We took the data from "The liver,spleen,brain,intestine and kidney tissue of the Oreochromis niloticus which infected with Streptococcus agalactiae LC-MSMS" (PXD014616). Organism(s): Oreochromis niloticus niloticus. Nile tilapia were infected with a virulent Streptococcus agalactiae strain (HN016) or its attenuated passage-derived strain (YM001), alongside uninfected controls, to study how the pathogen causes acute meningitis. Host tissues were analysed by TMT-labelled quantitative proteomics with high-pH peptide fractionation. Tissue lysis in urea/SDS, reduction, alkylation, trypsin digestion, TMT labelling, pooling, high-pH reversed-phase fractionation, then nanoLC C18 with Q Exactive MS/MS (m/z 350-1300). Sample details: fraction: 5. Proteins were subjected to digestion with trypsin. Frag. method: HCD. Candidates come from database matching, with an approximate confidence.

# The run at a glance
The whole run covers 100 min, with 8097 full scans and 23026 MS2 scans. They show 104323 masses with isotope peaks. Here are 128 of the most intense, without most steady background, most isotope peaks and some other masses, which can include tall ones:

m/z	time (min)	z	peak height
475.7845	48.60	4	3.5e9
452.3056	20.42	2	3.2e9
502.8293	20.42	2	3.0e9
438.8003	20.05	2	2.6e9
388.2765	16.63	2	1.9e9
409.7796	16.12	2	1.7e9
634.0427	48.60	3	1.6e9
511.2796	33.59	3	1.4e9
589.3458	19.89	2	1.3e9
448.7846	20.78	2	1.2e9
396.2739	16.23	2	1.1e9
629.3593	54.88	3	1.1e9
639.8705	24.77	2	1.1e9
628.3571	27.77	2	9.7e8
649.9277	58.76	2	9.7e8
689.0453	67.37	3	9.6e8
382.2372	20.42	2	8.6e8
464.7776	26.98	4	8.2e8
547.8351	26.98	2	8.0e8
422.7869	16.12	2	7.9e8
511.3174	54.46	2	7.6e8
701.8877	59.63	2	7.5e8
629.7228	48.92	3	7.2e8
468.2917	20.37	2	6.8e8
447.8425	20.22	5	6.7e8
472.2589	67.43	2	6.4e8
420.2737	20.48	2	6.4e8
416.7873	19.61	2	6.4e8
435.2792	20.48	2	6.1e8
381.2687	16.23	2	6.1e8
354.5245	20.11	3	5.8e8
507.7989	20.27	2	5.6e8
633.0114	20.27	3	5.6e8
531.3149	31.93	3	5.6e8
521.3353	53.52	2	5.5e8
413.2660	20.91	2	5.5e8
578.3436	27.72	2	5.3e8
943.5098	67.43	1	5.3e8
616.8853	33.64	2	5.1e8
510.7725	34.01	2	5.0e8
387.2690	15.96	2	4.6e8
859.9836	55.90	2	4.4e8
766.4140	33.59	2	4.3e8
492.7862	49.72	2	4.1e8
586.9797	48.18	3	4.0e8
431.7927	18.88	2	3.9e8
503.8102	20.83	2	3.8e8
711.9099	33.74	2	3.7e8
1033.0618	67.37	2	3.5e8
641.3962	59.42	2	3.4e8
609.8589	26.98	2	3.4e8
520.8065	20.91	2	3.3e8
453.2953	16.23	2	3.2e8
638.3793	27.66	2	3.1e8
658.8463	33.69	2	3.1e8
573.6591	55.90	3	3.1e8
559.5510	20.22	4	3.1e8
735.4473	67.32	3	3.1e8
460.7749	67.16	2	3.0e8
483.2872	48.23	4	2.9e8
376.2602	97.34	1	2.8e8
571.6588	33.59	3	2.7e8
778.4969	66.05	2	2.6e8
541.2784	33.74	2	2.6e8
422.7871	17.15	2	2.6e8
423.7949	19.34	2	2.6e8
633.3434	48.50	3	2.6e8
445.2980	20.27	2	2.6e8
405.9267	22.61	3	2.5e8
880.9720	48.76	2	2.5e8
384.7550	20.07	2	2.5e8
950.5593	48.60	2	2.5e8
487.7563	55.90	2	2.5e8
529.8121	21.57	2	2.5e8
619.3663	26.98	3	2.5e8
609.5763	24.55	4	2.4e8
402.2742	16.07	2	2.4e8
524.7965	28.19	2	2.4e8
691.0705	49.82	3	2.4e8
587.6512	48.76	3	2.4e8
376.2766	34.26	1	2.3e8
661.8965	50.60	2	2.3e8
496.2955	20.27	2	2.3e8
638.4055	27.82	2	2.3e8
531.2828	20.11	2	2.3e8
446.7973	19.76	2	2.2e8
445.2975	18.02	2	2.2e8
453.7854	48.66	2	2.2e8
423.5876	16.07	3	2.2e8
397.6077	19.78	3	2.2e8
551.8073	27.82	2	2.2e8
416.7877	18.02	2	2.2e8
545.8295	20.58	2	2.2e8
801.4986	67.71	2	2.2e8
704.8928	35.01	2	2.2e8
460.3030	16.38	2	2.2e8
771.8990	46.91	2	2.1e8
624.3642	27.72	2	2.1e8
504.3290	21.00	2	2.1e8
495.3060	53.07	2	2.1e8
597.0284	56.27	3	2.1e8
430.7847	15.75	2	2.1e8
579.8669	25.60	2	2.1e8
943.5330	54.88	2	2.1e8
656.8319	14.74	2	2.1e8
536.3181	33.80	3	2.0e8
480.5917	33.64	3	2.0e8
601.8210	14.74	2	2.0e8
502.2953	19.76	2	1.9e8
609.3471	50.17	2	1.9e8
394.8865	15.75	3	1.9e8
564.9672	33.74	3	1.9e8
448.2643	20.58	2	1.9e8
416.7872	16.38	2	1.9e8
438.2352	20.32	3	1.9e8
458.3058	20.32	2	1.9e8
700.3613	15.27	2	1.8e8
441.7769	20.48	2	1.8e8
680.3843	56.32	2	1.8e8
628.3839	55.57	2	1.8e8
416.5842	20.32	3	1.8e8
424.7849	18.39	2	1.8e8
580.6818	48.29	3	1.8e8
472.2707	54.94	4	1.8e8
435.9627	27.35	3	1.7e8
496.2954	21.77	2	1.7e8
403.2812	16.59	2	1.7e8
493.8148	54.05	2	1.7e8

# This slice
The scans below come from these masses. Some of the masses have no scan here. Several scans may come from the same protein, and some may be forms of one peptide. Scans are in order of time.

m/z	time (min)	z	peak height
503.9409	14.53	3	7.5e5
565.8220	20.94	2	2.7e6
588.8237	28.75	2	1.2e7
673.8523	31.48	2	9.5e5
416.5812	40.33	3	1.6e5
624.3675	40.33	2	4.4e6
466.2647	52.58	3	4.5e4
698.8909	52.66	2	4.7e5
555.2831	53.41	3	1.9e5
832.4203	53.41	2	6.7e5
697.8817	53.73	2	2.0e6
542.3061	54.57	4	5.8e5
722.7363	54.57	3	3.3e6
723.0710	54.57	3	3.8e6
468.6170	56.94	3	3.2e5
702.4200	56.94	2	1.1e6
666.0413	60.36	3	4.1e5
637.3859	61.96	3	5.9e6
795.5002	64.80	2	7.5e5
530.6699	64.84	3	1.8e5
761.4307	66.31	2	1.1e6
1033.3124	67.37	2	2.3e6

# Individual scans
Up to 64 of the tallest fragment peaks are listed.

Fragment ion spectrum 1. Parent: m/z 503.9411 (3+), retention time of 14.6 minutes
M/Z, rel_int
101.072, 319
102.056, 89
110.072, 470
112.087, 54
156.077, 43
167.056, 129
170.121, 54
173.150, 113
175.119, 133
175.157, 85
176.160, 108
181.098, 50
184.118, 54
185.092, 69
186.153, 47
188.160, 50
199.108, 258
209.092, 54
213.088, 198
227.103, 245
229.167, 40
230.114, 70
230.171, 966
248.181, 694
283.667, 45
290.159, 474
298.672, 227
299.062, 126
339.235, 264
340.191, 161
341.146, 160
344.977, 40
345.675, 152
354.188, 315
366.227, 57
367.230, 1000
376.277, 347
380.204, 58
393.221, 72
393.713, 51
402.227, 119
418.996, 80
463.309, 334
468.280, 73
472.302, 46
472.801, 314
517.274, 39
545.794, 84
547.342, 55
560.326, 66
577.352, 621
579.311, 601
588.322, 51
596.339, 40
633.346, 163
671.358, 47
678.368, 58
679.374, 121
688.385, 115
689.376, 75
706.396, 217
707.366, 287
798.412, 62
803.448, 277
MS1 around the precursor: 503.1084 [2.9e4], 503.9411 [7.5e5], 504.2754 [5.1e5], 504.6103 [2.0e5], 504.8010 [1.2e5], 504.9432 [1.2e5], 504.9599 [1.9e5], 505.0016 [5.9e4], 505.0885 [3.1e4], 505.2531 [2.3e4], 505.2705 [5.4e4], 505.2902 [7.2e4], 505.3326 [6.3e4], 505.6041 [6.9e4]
Peak labels: y1 376.277 | y2 463.309 | y3 577.352 | y4 706.396 | y5 803.448 | y5²⁺ 402.227 | b1 367.230 | b1²⁺ 184.118 | b3 579.311 | b3²⁺ 290.159 | b4 707.366 | b4²⁺ 354.188 | y3-NH3 560.326 | y4-H2O 688.385 | y5-H2O²⁺ 393.221 | b4-NH3²⁺ 345.675 | b5-H2O²⁺ 393.713 | a1 339.235 | a4 679.374 | int. PD-CO 185.092 | int. PE-CO 199.108 | int. PE-H2O 209.092 | int. PD 213.088 | int. PE 227.103 | int. PDQ 341.146 | Imm-Q 101.072 | Imm-E 102.056 | Imm-H 110.072 | cleaved tag 230.171
Putative peptide: (+229.16)-HPDQPENSK(+229.16) 99%
From: GTPase Era, mitochondrial (eral1, A0A669ES61)

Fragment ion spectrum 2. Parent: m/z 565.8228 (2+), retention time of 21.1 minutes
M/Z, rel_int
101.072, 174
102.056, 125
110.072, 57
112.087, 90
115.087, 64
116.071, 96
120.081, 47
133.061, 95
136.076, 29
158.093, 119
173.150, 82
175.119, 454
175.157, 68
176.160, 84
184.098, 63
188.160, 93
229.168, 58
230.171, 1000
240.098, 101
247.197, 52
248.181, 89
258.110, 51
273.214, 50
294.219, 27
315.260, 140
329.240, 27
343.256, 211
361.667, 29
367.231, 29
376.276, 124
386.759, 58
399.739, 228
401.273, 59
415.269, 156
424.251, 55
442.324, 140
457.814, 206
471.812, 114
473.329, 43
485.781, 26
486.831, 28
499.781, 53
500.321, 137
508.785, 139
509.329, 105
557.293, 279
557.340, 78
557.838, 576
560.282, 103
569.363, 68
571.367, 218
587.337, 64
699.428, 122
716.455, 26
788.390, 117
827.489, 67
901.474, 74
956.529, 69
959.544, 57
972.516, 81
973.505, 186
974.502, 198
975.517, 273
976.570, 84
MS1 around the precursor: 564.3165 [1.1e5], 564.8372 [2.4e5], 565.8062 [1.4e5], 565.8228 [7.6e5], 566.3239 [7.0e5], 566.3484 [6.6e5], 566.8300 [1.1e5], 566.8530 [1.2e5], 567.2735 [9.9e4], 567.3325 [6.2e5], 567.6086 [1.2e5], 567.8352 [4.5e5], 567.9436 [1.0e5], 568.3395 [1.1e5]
Peak labels: y1 175.119 | y4 560.282 | y6 788.390 | b1 343.256 | b2 442.324 | b3 571.367 | b4 699.428 | b5 827.489 | b6 956.529 | y1-NH3 158.093 | a1 315.260 | Imm-Q 101.072 | Imm-E 102.056 | Imm-R-NH3 112.087 | cleaved tag 230.171
Putative peptide: (+229.16)-IVEQQER 70%
From: Protein polybromo-1 (LOC100704433, A0A669CME8), if the peptide is right

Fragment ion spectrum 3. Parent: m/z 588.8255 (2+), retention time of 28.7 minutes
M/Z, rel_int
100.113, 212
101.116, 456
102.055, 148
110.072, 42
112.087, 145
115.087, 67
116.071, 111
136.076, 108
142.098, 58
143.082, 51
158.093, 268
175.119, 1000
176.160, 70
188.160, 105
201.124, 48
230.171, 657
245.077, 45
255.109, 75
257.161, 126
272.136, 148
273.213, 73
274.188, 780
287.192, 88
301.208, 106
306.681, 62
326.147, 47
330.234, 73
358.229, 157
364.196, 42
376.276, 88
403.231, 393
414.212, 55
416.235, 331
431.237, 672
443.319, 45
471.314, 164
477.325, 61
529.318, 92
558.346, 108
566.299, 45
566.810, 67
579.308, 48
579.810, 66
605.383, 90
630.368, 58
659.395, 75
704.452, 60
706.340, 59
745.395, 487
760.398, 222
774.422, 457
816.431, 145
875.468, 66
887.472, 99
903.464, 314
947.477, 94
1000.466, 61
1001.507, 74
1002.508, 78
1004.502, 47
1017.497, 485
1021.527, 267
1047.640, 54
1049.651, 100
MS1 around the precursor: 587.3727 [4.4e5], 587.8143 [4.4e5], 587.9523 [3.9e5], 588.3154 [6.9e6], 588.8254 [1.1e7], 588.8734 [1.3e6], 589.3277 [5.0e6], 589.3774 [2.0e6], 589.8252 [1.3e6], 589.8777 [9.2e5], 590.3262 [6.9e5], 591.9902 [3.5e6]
Peak labels: y1 175.119 | y2 274.188 | y3 403.231 | y6 706.340 | b1 358.229 | b2 471.314 | b4 659.395 | b5 774.422 | b6 903.464 | y1-NH3 158.093 | y2-NH3 257.161 | a1 330.234 | a2 443.319 | a6 875.468 | Imm-E 102.055 | Imm-R-NH3 112.087 | cleaved tag 230.171
Putative peptide: (+229.16)-QLTSDEVR 99%
From: ubiquitinyl hydrolase 1 (ZRANB1, I3IVL7)

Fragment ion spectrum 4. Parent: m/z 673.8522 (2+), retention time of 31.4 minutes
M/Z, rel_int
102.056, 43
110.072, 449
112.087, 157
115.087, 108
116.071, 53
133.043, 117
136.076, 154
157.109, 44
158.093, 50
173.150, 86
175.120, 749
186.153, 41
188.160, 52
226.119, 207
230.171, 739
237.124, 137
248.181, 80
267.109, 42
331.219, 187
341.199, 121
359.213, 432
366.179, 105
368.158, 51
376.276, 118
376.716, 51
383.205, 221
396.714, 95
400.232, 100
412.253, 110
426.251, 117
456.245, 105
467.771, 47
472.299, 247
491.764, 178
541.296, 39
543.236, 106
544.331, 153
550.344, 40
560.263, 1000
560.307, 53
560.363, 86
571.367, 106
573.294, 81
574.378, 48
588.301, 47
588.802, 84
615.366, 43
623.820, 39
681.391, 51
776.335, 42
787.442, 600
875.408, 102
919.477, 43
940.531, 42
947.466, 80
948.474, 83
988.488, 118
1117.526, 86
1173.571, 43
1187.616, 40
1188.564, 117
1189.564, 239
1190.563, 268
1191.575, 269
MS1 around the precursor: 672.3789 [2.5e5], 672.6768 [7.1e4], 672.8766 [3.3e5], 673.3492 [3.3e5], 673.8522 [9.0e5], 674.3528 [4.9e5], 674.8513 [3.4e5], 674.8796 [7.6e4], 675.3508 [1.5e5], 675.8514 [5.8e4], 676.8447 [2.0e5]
Peak labels: y1 175.120 | y3 400.232 | y4 560.263 | y6 776.335 | y7 875.408 | y8 988.488 | b1 359.213 | b2 472.299 | b3 571.367 | b5 787.442 | b6 947.466 | y1-H2O 157.109 | y1-NH3 158.093 | y3-NH3 383.205 | y4-NH3 543.236 | a1 331.219 | a6 919.477 | int. PQ 226.119 | Imm-E 102.056 | Imm-R-NH3 112.087 | Imm-C(cam) 133.043 | cleaved tag 230.171 | b6 13C 948.474
Putative peptide: (+229.16)-ELVTDC(+57.02)PQR 99%
From: Zgc:113162 (zgc:162952, A0A669CKC8)

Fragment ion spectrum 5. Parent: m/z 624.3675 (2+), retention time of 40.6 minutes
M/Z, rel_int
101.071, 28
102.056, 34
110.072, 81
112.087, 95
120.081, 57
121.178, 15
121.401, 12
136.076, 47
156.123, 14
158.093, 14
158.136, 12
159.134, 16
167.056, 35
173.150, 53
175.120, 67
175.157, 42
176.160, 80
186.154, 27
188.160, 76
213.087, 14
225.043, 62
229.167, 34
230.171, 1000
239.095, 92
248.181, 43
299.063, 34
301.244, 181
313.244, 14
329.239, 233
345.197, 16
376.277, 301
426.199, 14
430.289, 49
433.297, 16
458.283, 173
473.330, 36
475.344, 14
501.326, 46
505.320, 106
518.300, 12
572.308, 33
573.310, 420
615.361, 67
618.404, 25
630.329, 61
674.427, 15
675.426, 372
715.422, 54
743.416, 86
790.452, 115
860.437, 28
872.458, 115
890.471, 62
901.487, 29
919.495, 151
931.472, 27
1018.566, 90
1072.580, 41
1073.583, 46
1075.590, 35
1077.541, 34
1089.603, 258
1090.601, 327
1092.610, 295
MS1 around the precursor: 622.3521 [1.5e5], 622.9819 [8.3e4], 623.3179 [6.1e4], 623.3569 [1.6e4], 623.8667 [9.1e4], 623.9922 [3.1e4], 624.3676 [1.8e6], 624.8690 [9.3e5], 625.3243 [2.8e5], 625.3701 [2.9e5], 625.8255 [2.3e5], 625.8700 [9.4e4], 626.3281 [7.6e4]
Peak labels: y1 376.277 | y2 505.320 | y3 618.404 | y4 675.426 | y5 790.452 | y6 919.495 | b1 329.239 | b2 458.283 | b3 573.310 | b4 630.329 | b5 743.416 | b6 872.458 | y6-H2O 901.487 | a1 301.244 | a2 430.289 | a5 715.422 | parent-H2O²⁺ 615.361 | Imm-E 102.056 | cleaved tag 230.171
Putative peptide: (+229.16)-VEDGLEK(+229.16) 99%
From: catechol O-methyltransferase (COMT, A0A669BLN8)

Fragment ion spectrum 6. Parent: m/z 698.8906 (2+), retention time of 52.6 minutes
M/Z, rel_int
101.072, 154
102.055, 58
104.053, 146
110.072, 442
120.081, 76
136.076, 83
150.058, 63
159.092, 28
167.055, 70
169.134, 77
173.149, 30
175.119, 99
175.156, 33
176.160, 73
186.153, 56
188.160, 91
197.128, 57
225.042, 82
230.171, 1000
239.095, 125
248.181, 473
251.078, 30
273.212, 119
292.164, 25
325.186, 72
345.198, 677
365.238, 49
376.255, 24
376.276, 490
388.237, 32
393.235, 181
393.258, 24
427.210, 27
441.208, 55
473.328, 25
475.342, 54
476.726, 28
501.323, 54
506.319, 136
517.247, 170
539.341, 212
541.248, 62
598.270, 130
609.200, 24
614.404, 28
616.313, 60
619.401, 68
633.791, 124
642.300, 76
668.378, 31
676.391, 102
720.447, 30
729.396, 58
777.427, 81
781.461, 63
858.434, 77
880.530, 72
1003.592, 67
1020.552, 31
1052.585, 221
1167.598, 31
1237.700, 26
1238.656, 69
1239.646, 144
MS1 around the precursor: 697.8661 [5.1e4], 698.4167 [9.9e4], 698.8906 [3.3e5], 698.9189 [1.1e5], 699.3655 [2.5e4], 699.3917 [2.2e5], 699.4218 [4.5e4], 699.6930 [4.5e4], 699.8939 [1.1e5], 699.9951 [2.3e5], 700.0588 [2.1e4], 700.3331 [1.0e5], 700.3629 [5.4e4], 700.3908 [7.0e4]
Peak labels: y1 376.276 | y2 539.341 | y3 668.378 | y4 781.461 | y5 880.530 | y7 1052.585 | b1 345.198 | b3 517.247 | b4 616.313 | b5 729.396 | b6 858.434 | Imm-E 102.055 | Imm-Y 136.076 | cleaved tag 230.171
Putative peptide: (+229.16)-N(+0.98)GDVLEYK(+229.16) 99%
From: Talin 2 (TLN2, A0A669DFJ1)

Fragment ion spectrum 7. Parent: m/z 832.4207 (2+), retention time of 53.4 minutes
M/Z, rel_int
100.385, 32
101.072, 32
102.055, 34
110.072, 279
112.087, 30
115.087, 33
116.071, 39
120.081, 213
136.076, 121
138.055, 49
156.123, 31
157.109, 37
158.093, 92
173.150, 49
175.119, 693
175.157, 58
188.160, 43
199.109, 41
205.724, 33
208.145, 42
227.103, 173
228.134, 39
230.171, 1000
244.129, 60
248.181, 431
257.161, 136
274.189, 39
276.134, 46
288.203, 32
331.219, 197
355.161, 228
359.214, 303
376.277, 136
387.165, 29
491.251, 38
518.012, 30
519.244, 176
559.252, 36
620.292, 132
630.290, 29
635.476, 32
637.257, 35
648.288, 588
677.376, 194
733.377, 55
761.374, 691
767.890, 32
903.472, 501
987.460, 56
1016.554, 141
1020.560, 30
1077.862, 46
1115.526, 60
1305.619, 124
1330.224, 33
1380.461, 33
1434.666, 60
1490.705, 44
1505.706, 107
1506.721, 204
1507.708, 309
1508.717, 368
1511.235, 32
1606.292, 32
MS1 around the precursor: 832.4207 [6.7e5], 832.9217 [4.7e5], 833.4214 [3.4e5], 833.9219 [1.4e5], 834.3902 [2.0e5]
Peak labels: y1 175.119 | y2 274.189 | y6 677.376 | y8 903.472 | y9 1016.554 | y11 1305.619 | b1 359.214 | b2 519.244 | b3 648.288 | b4 761.374 | b6 987.460 | b7 1115.526 | y1-H2O 157.109 | y1-NH3 158.093 | y2-NH3 257.161 | a1 331.219 | a2 491.251 | a3 620.292 | a4 733.377 | int. PE-CO 199.109 | int. PE 227.103 | int. GAV 228.134 | int. QF 276.134 | int. PEQ 355.161 | int. PEQFG 559.252 | int. PEQFGA 630.290 | Imm-Q 101.072 | Imm-E 102.055 | Imm-R-NH3 112.087 | Imm-F 120.081 | cleaved tag 230.171
Putative peptide: (+229.16)-EC(+57.02)EIPEQFGAVR 99%
From: EMAP like 3 (EML3, I3J7H3)

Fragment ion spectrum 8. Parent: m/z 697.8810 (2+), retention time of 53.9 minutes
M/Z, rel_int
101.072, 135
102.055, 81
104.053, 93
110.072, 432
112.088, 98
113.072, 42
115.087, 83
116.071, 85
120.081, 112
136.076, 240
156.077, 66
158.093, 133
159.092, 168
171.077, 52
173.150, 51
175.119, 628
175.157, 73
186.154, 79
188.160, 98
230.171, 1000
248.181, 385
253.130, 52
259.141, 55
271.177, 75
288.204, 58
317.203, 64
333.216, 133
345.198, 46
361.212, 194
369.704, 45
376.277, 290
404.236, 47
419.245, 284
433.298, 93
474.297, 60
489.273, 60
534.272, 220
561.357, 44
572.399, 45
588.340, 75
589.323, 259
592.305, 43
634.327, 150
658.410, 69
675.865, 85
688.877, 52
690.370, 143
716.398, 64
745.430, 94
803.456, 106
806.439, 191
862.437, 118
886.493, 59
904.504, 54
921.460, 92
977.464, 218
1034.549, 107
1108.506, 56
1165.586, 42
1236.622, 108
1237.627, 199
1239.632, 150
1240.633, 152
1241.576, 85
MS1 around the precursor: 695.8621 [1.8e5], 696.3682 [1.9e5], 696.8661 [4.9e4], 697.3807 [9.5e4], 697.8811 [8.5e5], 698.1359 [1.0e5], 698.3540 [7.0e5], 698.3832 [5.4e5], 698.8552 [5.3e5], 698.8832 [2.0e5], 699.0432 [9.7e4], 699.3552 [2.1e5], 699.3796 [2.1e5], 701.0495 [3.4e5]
Peak labels: y1 175.119 | y5 592.305 | y7 806.439 | y8 921.460 | y9 1034.549 | b1 361.212 | b2 474.297 | b3 589.323 | b4 690.370 | b5 803.456 | b6 904.504 | y1-NH3 158.093 | y2-NH3 259.141 | b6-H2O 886.493 | a1 333.216 | parent-H2O²⁺ 688.877 | Imm-Q 101.072 | Imm-M 104.053 | Imm-R-NH3 112.088 | cleaved tag 230.171
Putative peptide: (+229.16)-MLDTLTQSTR 99%
From: catechol O-methyltransferase (COMT, A0A669BLN8)

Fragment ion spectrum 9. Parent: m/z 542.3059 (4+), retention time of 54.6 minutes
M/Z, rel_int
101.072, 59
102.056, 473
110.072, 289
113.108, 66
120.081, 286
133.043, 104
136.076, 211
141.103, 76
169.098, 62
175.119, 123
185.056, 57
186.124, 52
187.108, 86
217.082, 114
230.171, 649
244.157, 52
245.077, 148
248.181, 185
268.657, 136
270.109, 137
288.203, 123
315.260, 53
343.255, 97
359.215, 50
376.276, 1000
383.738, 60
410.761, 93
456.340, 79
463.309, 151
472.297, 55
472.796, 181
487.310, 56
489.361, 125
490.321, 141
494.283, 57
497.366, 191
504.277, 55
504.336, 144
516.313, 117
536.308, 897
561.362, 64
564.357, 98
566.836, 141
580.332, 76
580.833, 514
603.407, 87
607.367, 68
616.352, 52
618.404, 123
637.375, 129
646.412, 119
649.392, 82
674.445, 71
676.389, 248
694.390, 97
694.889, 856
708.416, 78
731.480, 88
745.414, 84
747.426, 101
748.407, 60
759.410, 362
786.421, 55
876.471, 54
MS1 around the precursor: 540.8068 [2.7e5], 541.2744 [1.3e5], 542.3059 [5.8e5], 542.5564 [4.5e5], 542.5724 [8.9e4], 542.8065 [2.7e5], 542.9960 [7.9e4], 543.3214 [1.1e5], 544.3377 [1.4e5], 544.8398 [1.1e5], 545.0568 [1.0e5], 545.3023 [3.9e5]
Peak labels: y1 376.276 | y2 536.308 | y2²⁺ 268.657 | y3 649.392 | b1 359.215 | b4²⁺ 472.796 | b5²⁺ 516.313 | b6²⁺ 580.833 | b7²⁺ 637.375 | b8²⁺ 694.889 | b9²⁺ 759.410 | int. ES 217.082 | int. DE 245.077 | Imm-E 102.056 | Imm-C(cam) 133.043 | cleaved tag 230.171
Putative peptide: (+229.16)-EK(+229.16)VESELDEIC(+57.02)K(+229.16) 98%
From: Tyrosine 3-monooxygenase/tryptophan 5-monooxygenase activation protein, theta polypeptide b (YWHAQ, I3J728)

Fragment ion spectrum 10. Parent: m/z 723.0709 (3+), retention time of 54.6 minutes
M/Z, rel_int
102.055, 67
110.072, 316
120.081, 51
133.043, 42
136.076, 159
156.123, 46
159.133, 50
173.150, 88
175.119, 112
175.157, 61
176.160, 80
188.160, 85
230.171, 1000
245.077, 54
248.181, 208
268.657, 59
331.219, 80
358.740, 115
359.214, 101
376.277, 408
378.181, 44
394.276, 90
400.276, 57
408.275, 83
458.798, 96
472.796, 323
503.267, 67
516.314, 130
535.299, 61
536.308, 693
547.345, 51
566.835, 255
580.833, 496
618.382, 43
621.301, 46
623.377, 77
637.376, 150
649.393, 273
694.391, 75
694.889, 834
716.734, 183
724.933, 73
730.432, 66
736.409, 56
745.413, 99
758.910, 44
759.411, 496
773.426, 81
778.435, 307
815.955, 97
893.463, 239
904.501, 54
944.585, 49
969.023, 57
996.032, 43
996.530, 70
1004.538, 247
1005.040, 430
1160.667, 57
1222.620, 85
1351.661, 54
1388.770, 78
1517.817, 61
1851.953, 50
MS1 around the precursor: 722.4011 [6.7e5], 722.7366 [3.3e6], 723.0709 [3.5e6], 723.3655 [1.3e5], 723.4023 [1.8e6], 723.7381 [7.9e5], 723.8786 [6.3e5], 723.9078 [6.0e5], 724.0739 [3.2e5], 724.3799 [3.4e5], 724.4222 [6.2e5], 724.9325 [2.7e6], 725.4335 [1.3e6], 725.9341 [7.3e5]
Peak labels: y1 376.277 | y2 536.308 | y2²⁺ 268.657 | y3 649.393 | y4 778.435 | y5 893.463 | y8 1222.620 | y9 1351.661 | y11²⁺ 904.501 | b1 359.214 | b2²⁺ 358.740 | b3²⁺ 408.275 | b4 944.585 | b4²⁺ 472.796 | b5²⁺ 516.314 | b6 1160.667 | b6²⁺ 580.833 | b7²⁺ 637.376 | b8 1388.770 | b8²⁺ 694.889 | b9 1517.817 | b9²⁺ 759.411 | b10²⁺ 815.955 | a1 331.219 | parent-H2O³⁺ 716.734 | int. DE 245.077 | Imm-E 102.055 | Imm-C(cam) 133.043 | cleaved tag 230.171
Putative peptide: (+229.16)-EK(+229.16)VESELDEIC(+57.02)K(+229.16) as its M+1 isotope 99%
From: Tyrosine 3-monooxygenase/tryptophan 5-monooxygenase activation protein, theta polypeptide b (YWHAQ, I3J728)

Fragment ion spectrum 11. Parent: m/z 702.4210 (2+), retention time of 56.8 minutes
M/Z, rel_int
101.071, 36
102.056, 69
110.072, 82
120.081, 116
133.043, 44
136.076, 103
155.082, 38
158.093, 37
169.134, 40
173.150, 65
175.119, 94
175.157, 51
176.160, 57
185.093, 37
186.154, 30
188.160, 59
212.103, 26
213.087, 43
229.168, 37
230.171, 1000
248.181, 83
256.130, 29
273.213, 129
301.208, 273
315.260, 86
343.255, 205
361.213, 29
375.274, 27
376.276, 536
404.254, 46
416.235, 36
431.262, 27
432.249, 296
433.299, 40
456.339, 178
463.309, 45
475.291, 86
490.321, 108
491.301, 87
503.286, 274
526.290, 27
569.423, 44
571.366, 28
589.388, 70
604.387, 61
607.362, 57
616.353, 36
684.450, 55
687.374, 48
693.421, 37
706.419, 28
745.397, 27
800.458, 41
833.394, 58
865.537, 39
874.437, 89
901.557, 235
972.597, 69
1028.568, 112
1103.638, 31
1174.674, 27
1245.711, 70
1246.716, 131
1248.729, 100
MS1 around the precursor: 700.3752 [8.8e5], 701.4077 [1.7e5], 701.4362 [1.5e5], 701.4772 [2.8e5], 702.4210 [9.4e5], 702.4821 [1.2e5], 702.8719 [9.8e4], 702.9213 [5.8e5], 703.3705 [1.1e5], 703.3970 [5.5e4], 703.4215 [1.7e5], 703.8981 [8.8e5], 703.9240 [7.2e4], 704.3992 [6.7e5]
Peak labels: y1 376.276 | y2 491.301 | y3 604.387 | y6 901.557 | y7 972.597 | y8 1103.638 | b1 301.208 | b2 432.249 | b3 503.286 | b5 687.374 | b6 800.458 | b8 1028.568 | a1 273.213 | a2 404.254 | a3 475.291 | parent-H2O²⁺ 693.421 | int. APS 256.130 | int. PSLLD 526.290 | cleaved tag 230.171
Putative peptide: (+229.16)-AMAPSLLDK(+229.16) 99%
From: Protein kish (TMEM167A, A0A669DEA1)

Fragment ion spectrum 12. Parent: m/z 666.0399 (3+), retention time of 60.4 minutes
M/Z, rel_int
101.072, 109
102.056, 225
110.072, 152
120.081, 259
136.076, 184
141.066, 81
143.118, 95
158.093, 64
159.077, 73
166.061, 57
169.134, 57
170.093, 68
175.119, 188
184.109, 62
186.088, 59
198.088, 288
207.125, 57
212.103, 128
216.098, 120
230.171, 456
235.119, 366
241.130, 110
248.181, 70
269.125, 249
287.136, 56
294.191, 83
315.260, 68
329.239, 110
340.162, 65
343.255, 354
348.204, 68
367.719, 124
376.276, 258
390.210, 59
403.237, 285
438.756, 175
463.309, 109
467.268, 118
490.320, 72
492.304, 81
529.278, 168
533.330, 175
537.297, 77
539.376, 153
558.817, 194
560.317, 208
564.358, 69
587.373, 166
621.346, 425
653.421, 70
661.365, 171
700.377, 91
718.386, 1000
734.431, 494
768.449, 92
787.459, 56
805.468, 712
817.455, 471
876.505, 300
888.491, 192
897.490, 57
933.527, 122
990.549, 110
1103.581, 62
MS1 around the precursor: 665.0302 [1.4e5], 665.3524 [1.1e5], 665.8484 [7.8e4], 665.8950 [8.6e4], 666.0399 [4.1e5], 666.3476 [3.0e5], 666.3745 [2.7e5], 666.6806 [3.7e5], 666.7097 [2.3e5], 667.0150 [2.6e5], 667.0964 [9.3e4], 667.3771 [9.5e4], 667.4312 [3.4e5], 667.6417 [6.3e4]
Peak labels: none made
Putative peptide: no confident match

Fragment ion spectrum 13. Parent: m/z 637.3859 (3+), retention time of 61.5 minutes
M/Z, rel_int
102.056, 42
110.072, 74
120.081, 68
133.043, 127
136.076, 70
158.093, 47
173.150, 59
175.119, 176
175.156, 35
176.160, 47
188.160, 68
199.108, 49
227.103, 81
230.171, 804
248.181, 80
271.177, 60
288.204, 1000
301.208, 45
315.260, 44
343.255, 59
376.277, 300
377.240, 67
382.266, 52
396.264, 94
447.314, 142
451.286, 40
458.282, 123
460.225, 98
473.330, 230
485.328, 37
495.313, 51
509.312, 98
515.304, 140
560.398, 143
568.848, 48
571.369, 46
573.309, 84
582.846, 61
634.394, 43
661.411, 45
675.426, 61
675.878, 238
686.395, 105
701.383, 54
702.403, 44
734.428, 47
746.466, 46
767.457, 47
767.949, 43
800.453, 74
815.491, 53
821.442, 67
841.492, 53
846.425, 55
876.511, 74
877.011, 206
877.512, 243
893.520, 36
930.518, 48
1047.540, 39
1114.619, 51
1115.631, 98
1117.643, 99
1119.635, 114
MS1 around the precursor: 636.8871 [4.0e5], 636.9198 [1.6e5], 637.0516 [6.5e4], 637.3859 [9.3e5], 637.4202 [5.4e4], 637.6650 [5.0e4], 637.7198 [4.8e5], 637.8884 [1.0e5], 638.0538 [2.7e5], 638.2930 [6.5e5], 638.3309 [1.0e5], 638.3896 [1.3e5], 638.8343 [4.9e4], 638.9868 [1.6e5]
Peak labels: y1 376.277 | y2 447.314 | y3 560.398 | y4 675.426 | y5 746.466 | y8 1119.635 | y10²⁺ 767.457 | b1 377.240 | b3²⁺ 396.264 | b5²⁺ 509.312 | b6²⁺ 582.846 | b8²⁺ 675.878 | y6-NH3 876.511 | Imm-E 102.056 | Imm-F 120.081 | cleaved tag 230.171
Putative peptide: (+229.16)-FGK(+229.16)PEFADLAK(+229.16) 99%
From: PRA1 family protein (ARL6IP5, I3KJS6)

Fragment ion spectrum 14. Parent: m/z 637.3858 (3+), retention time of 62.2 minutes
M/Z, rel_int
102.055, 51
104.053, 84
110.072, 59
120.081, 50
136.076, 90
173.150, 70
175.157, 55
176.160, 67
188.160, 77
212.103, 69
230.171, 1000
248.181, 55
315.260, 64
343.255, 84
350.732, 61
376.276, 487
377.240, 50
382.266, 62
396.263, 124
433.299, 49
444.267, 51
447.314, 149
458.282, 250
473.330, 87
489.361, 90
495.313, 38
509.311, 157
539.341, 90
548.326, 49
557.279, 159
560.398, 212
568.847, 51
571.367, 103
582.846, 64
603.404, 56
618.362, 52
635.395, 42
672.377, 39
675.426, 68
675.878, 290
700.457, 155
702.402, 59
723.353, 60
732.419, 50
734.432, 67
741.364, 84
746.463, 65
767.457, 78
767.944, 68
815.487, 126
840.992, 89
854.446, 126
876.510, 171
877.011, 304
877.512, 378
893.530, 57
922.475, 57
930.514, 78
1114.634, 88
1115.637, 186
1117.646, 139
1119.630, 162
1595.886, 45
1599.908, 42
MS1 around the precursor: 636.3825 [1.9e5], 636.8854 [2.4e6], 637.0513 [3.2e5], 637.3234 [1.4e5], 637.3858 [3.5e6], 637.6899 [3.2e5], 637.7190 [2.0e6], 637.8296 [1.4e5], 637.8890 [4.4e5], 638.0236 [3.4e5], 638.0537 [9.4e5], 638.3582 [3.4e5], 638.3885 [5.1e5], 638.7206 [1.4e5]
Same precursor as scan 13. Recurring here: scan 13's b8²⁺, y1, y2, y3, y4, y5, y8 and y10²⁺.
Peak labels: y1 376.276 | y2 447.314 | y3 560.398 | y4 675.426 | y5 746.463 | y6 893.530 | y8 1119.630 | y10²⁺ 767.457 | b1 377.240 | b3²⁺ 396.263 | b5²⁺ 509.311 | b6²⁺ 582.846 | b7²⁺ 618.362 | b8²⁺ 675.878 | b9²⁺ 732.419 | b10²⁺ 767.944 | y6-NH3 876.510 | Imm-E 102.055 | Imm-F 120.081 | cleaved tag 230.171
Putative peptide: (+229.16)-FGK(+229.16)PEFADLAK(+229.16) 99%
From: PRA1 family protein (ARL6IP5, I3KJS6)

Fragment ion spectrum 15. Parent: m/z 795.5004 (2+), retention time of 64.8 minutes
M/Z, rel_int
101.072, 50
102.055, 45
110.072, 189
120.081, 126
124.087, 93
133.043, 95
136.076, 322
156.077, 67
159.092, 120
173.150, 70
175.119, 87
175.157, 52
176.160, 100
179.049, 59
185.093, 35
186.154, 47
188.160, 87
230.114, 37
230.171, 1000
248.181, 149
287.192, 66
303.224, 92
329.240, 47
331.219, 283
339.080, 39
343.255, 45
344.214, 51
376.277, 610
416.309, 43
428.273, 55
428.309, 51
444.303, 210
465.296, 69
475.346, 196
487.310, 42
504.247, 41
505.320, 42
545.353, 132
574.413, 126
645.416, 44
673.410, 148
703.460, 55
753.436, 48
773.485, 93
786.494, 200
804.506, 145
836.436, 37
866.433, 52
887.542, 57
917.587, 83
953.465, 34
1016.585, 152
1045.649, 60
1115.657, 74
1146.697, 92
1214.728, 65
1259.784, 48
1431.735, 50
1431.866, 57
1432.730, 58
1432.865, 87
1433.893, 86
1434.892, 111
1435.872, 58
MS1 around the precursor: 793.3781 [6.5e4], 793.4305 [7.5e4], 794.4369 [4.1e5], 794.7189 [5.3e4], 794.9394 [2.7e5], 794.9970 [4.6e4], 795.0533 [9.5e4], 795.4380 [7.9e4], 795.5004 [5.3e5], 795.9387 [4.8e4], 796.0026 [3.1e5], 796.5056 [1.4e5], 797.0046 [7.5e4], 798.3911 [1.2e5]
Peak labels: y1 376.277 | y2 475.346 | y3 574.413 | y4 703.460 | y5 804.506 | y6 917.587 | y7 1045.649 | y8 1146.697 | y9 1259.784 | b1 331.219 | b2 444.303 | b3 545.353 | b4 673.410 | b5 786.494 | b6 887.542 | b7 1016.585 | b8 1115.657 | b9 1214.728 | a1 303.224 | a2 416.309 | a4 645.416 | int. TQ 230.114 | Imm-Q 101.072 | Imm-E 102.055 | cleaved tag 230.171
Putative peptide: (+229.16)-TITQLTEVVK(+229.16) 99%
From: Talin 2 (TLN2, A0A669DFJ1)

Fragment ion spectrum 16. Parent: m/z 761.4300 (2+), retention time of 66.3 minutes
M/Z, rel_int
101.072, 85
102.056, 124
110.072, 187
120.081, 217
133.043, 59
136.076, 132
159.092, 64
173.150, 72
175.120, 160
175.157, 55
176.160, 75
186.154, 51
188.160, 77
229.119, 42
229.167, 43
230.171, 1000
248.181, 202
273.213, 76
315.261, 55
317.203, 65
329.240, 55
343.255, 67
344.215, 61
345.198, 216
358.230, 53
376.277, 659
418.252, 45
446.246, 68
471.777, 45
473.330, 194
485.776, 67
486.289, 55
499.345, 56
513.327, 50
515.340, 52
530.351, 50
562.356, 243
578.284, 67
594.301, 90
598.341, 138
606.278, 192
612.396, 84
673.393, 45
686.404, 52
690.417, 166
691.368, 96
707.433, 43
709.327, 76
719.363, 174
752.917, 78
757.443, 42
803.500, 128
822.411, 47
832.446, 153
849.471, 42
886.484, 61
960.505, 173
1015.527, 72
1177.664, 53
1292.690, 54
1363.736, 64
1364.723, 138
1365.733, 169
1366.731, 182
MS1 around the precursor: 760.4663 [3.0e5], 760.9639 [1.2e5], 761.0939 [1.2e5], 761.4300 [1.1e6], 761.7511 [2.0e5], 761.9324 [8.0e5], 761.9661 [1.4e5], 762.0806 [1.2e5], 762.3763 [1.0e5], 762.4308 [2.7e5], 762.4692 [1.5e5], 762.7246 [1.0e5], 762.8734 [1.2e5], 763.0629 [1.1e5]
Peak labels: y1 376.277 | y2 562.356 | y3 690.417 | y4 803.500 | y7 1177.664 | b1 345.198 | b2 446.246 | b3 606.278 | b4 719.363 | b5 832.446 | b6 960.505 | y3-NH3 673.393 | a1 317.203 | a2 418.252 | a3 578.284 | a4 691.368 | parent-NH3²⁺ 752.917 | Imm-Q 101.072 | Imm-C(cam) 133.043 | Imm-W 159.092 | cleaved tag 230.171
Putative peptide: (+229.16)-DTC(+57.02)ILQWK(+229.16) 99%
From: EMAP like 3 (EML3, I3J7H3)

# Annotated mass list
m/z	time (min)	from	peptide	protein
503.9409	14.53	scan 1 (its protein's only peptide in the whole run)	(+229.16)-HPDQPENSK(+229.16)	eral1 (rests on one peptide)
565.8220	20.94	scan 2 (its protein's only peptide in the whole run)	(+229.16)-IVEQQER (uncertain)	Protein polybromo-1 (A0A669CME8), if the peptide is right (rests on one peptide)
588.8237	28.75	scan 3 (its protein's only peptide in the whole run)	(+229.16)-QLTSDEVR	ZRANB1 (rests on one peptide)
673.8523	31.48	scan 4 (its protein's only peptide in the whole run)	(+229.16)-ELVTDC(+57.02)PQR	Zgc:113162 (A0A669CKC8) (rests on one peptide)
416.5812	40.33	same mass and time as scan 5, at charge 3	(+229.16)-VEDGLEK(+229.16)	COMT
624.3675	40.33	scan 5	(+229.16)-VEDGLEK(+229.16)	COMT
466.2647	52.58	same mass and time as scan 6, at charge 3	(+229.16)-N(+0.98)GDVLEYK(+229.16)	TLN2
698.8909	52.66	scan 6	(+229.16)-N(+0.98)GDVLEYK(+229.16)	TLN2
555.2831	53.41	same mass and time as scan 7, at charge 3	(+229.16)-EC(+57.02)EIPEQFGAVR	EML3
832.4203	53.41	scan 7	(+229.16)-EC(+57.02)EIPEQFGAVR	EML3
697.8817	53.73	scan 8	(+229.16)-MLDTLTQSTR	COMT
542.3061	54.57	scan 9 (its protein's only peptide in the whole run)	(+229.16)-EK(+229.16)VESELDEIC(+57.02)K(+229.16)	YWHAQ (rests on one peptide)
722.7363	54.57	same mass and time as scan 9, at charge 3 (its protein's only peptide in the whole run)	(+229.16)-EK(+229.16)VESELDEIC(+57.02)K(+229.16)	YWHAQ (rests on one peptide)
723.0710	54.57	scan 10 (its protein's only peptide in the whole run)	(+229.16)-EK(+229.16)VESELDEIC(+57.02)K(+229.16) as its M+1 isotope	YWHAQ (rests on one peptide)
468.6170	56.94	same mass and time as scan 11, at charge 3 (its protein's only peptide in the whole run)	(+229.16)-AMAPSLLDK(+229.16)	TMEM167A (rests on one peptide)
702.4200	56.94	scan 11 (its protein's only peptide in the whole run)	(+229.16)-AMAPSLLDK(+229.16)	TMEM167A (rests on one peptide)
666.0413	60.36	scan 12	unlabelled	-
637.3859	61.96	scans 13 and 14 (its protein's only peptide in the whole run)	(+229.16)-FGK(+229.16)PEFADLAK(+229.16)	ARL6IP5 (rests on one peptide)
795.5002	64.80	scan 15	(+229.16)-TITQLTEVVK(+229.16)	TLN2
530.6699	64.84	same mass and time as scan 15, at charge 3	(+229.16)-TITQLTEVVK(+229.16)	TLN2
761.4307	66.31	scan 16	(+229.16)-DTC(+57.02)ILQWK(+229.16)	EML3
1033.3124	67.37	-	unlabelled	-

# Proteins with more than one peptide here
- Scans 5 and 8: 2 peptides of catechol O-methyltransferase (COMT, A0A669BLN8). These scans cover residues 95-104 and 302-308 of its 313 residues.
- Scans 6 and 15: 2 peptides of Talin 2 (TLN2, A0A669DFJ1). These scans cover residues 77-84 and 2057-2066 of its 2544 residues.
- Scans 7 and 16: 2 peptides of EMAP like 3 (EML3, I3J7H3). These scans cover residues 657-668 and 968-975 of its 1004 residues.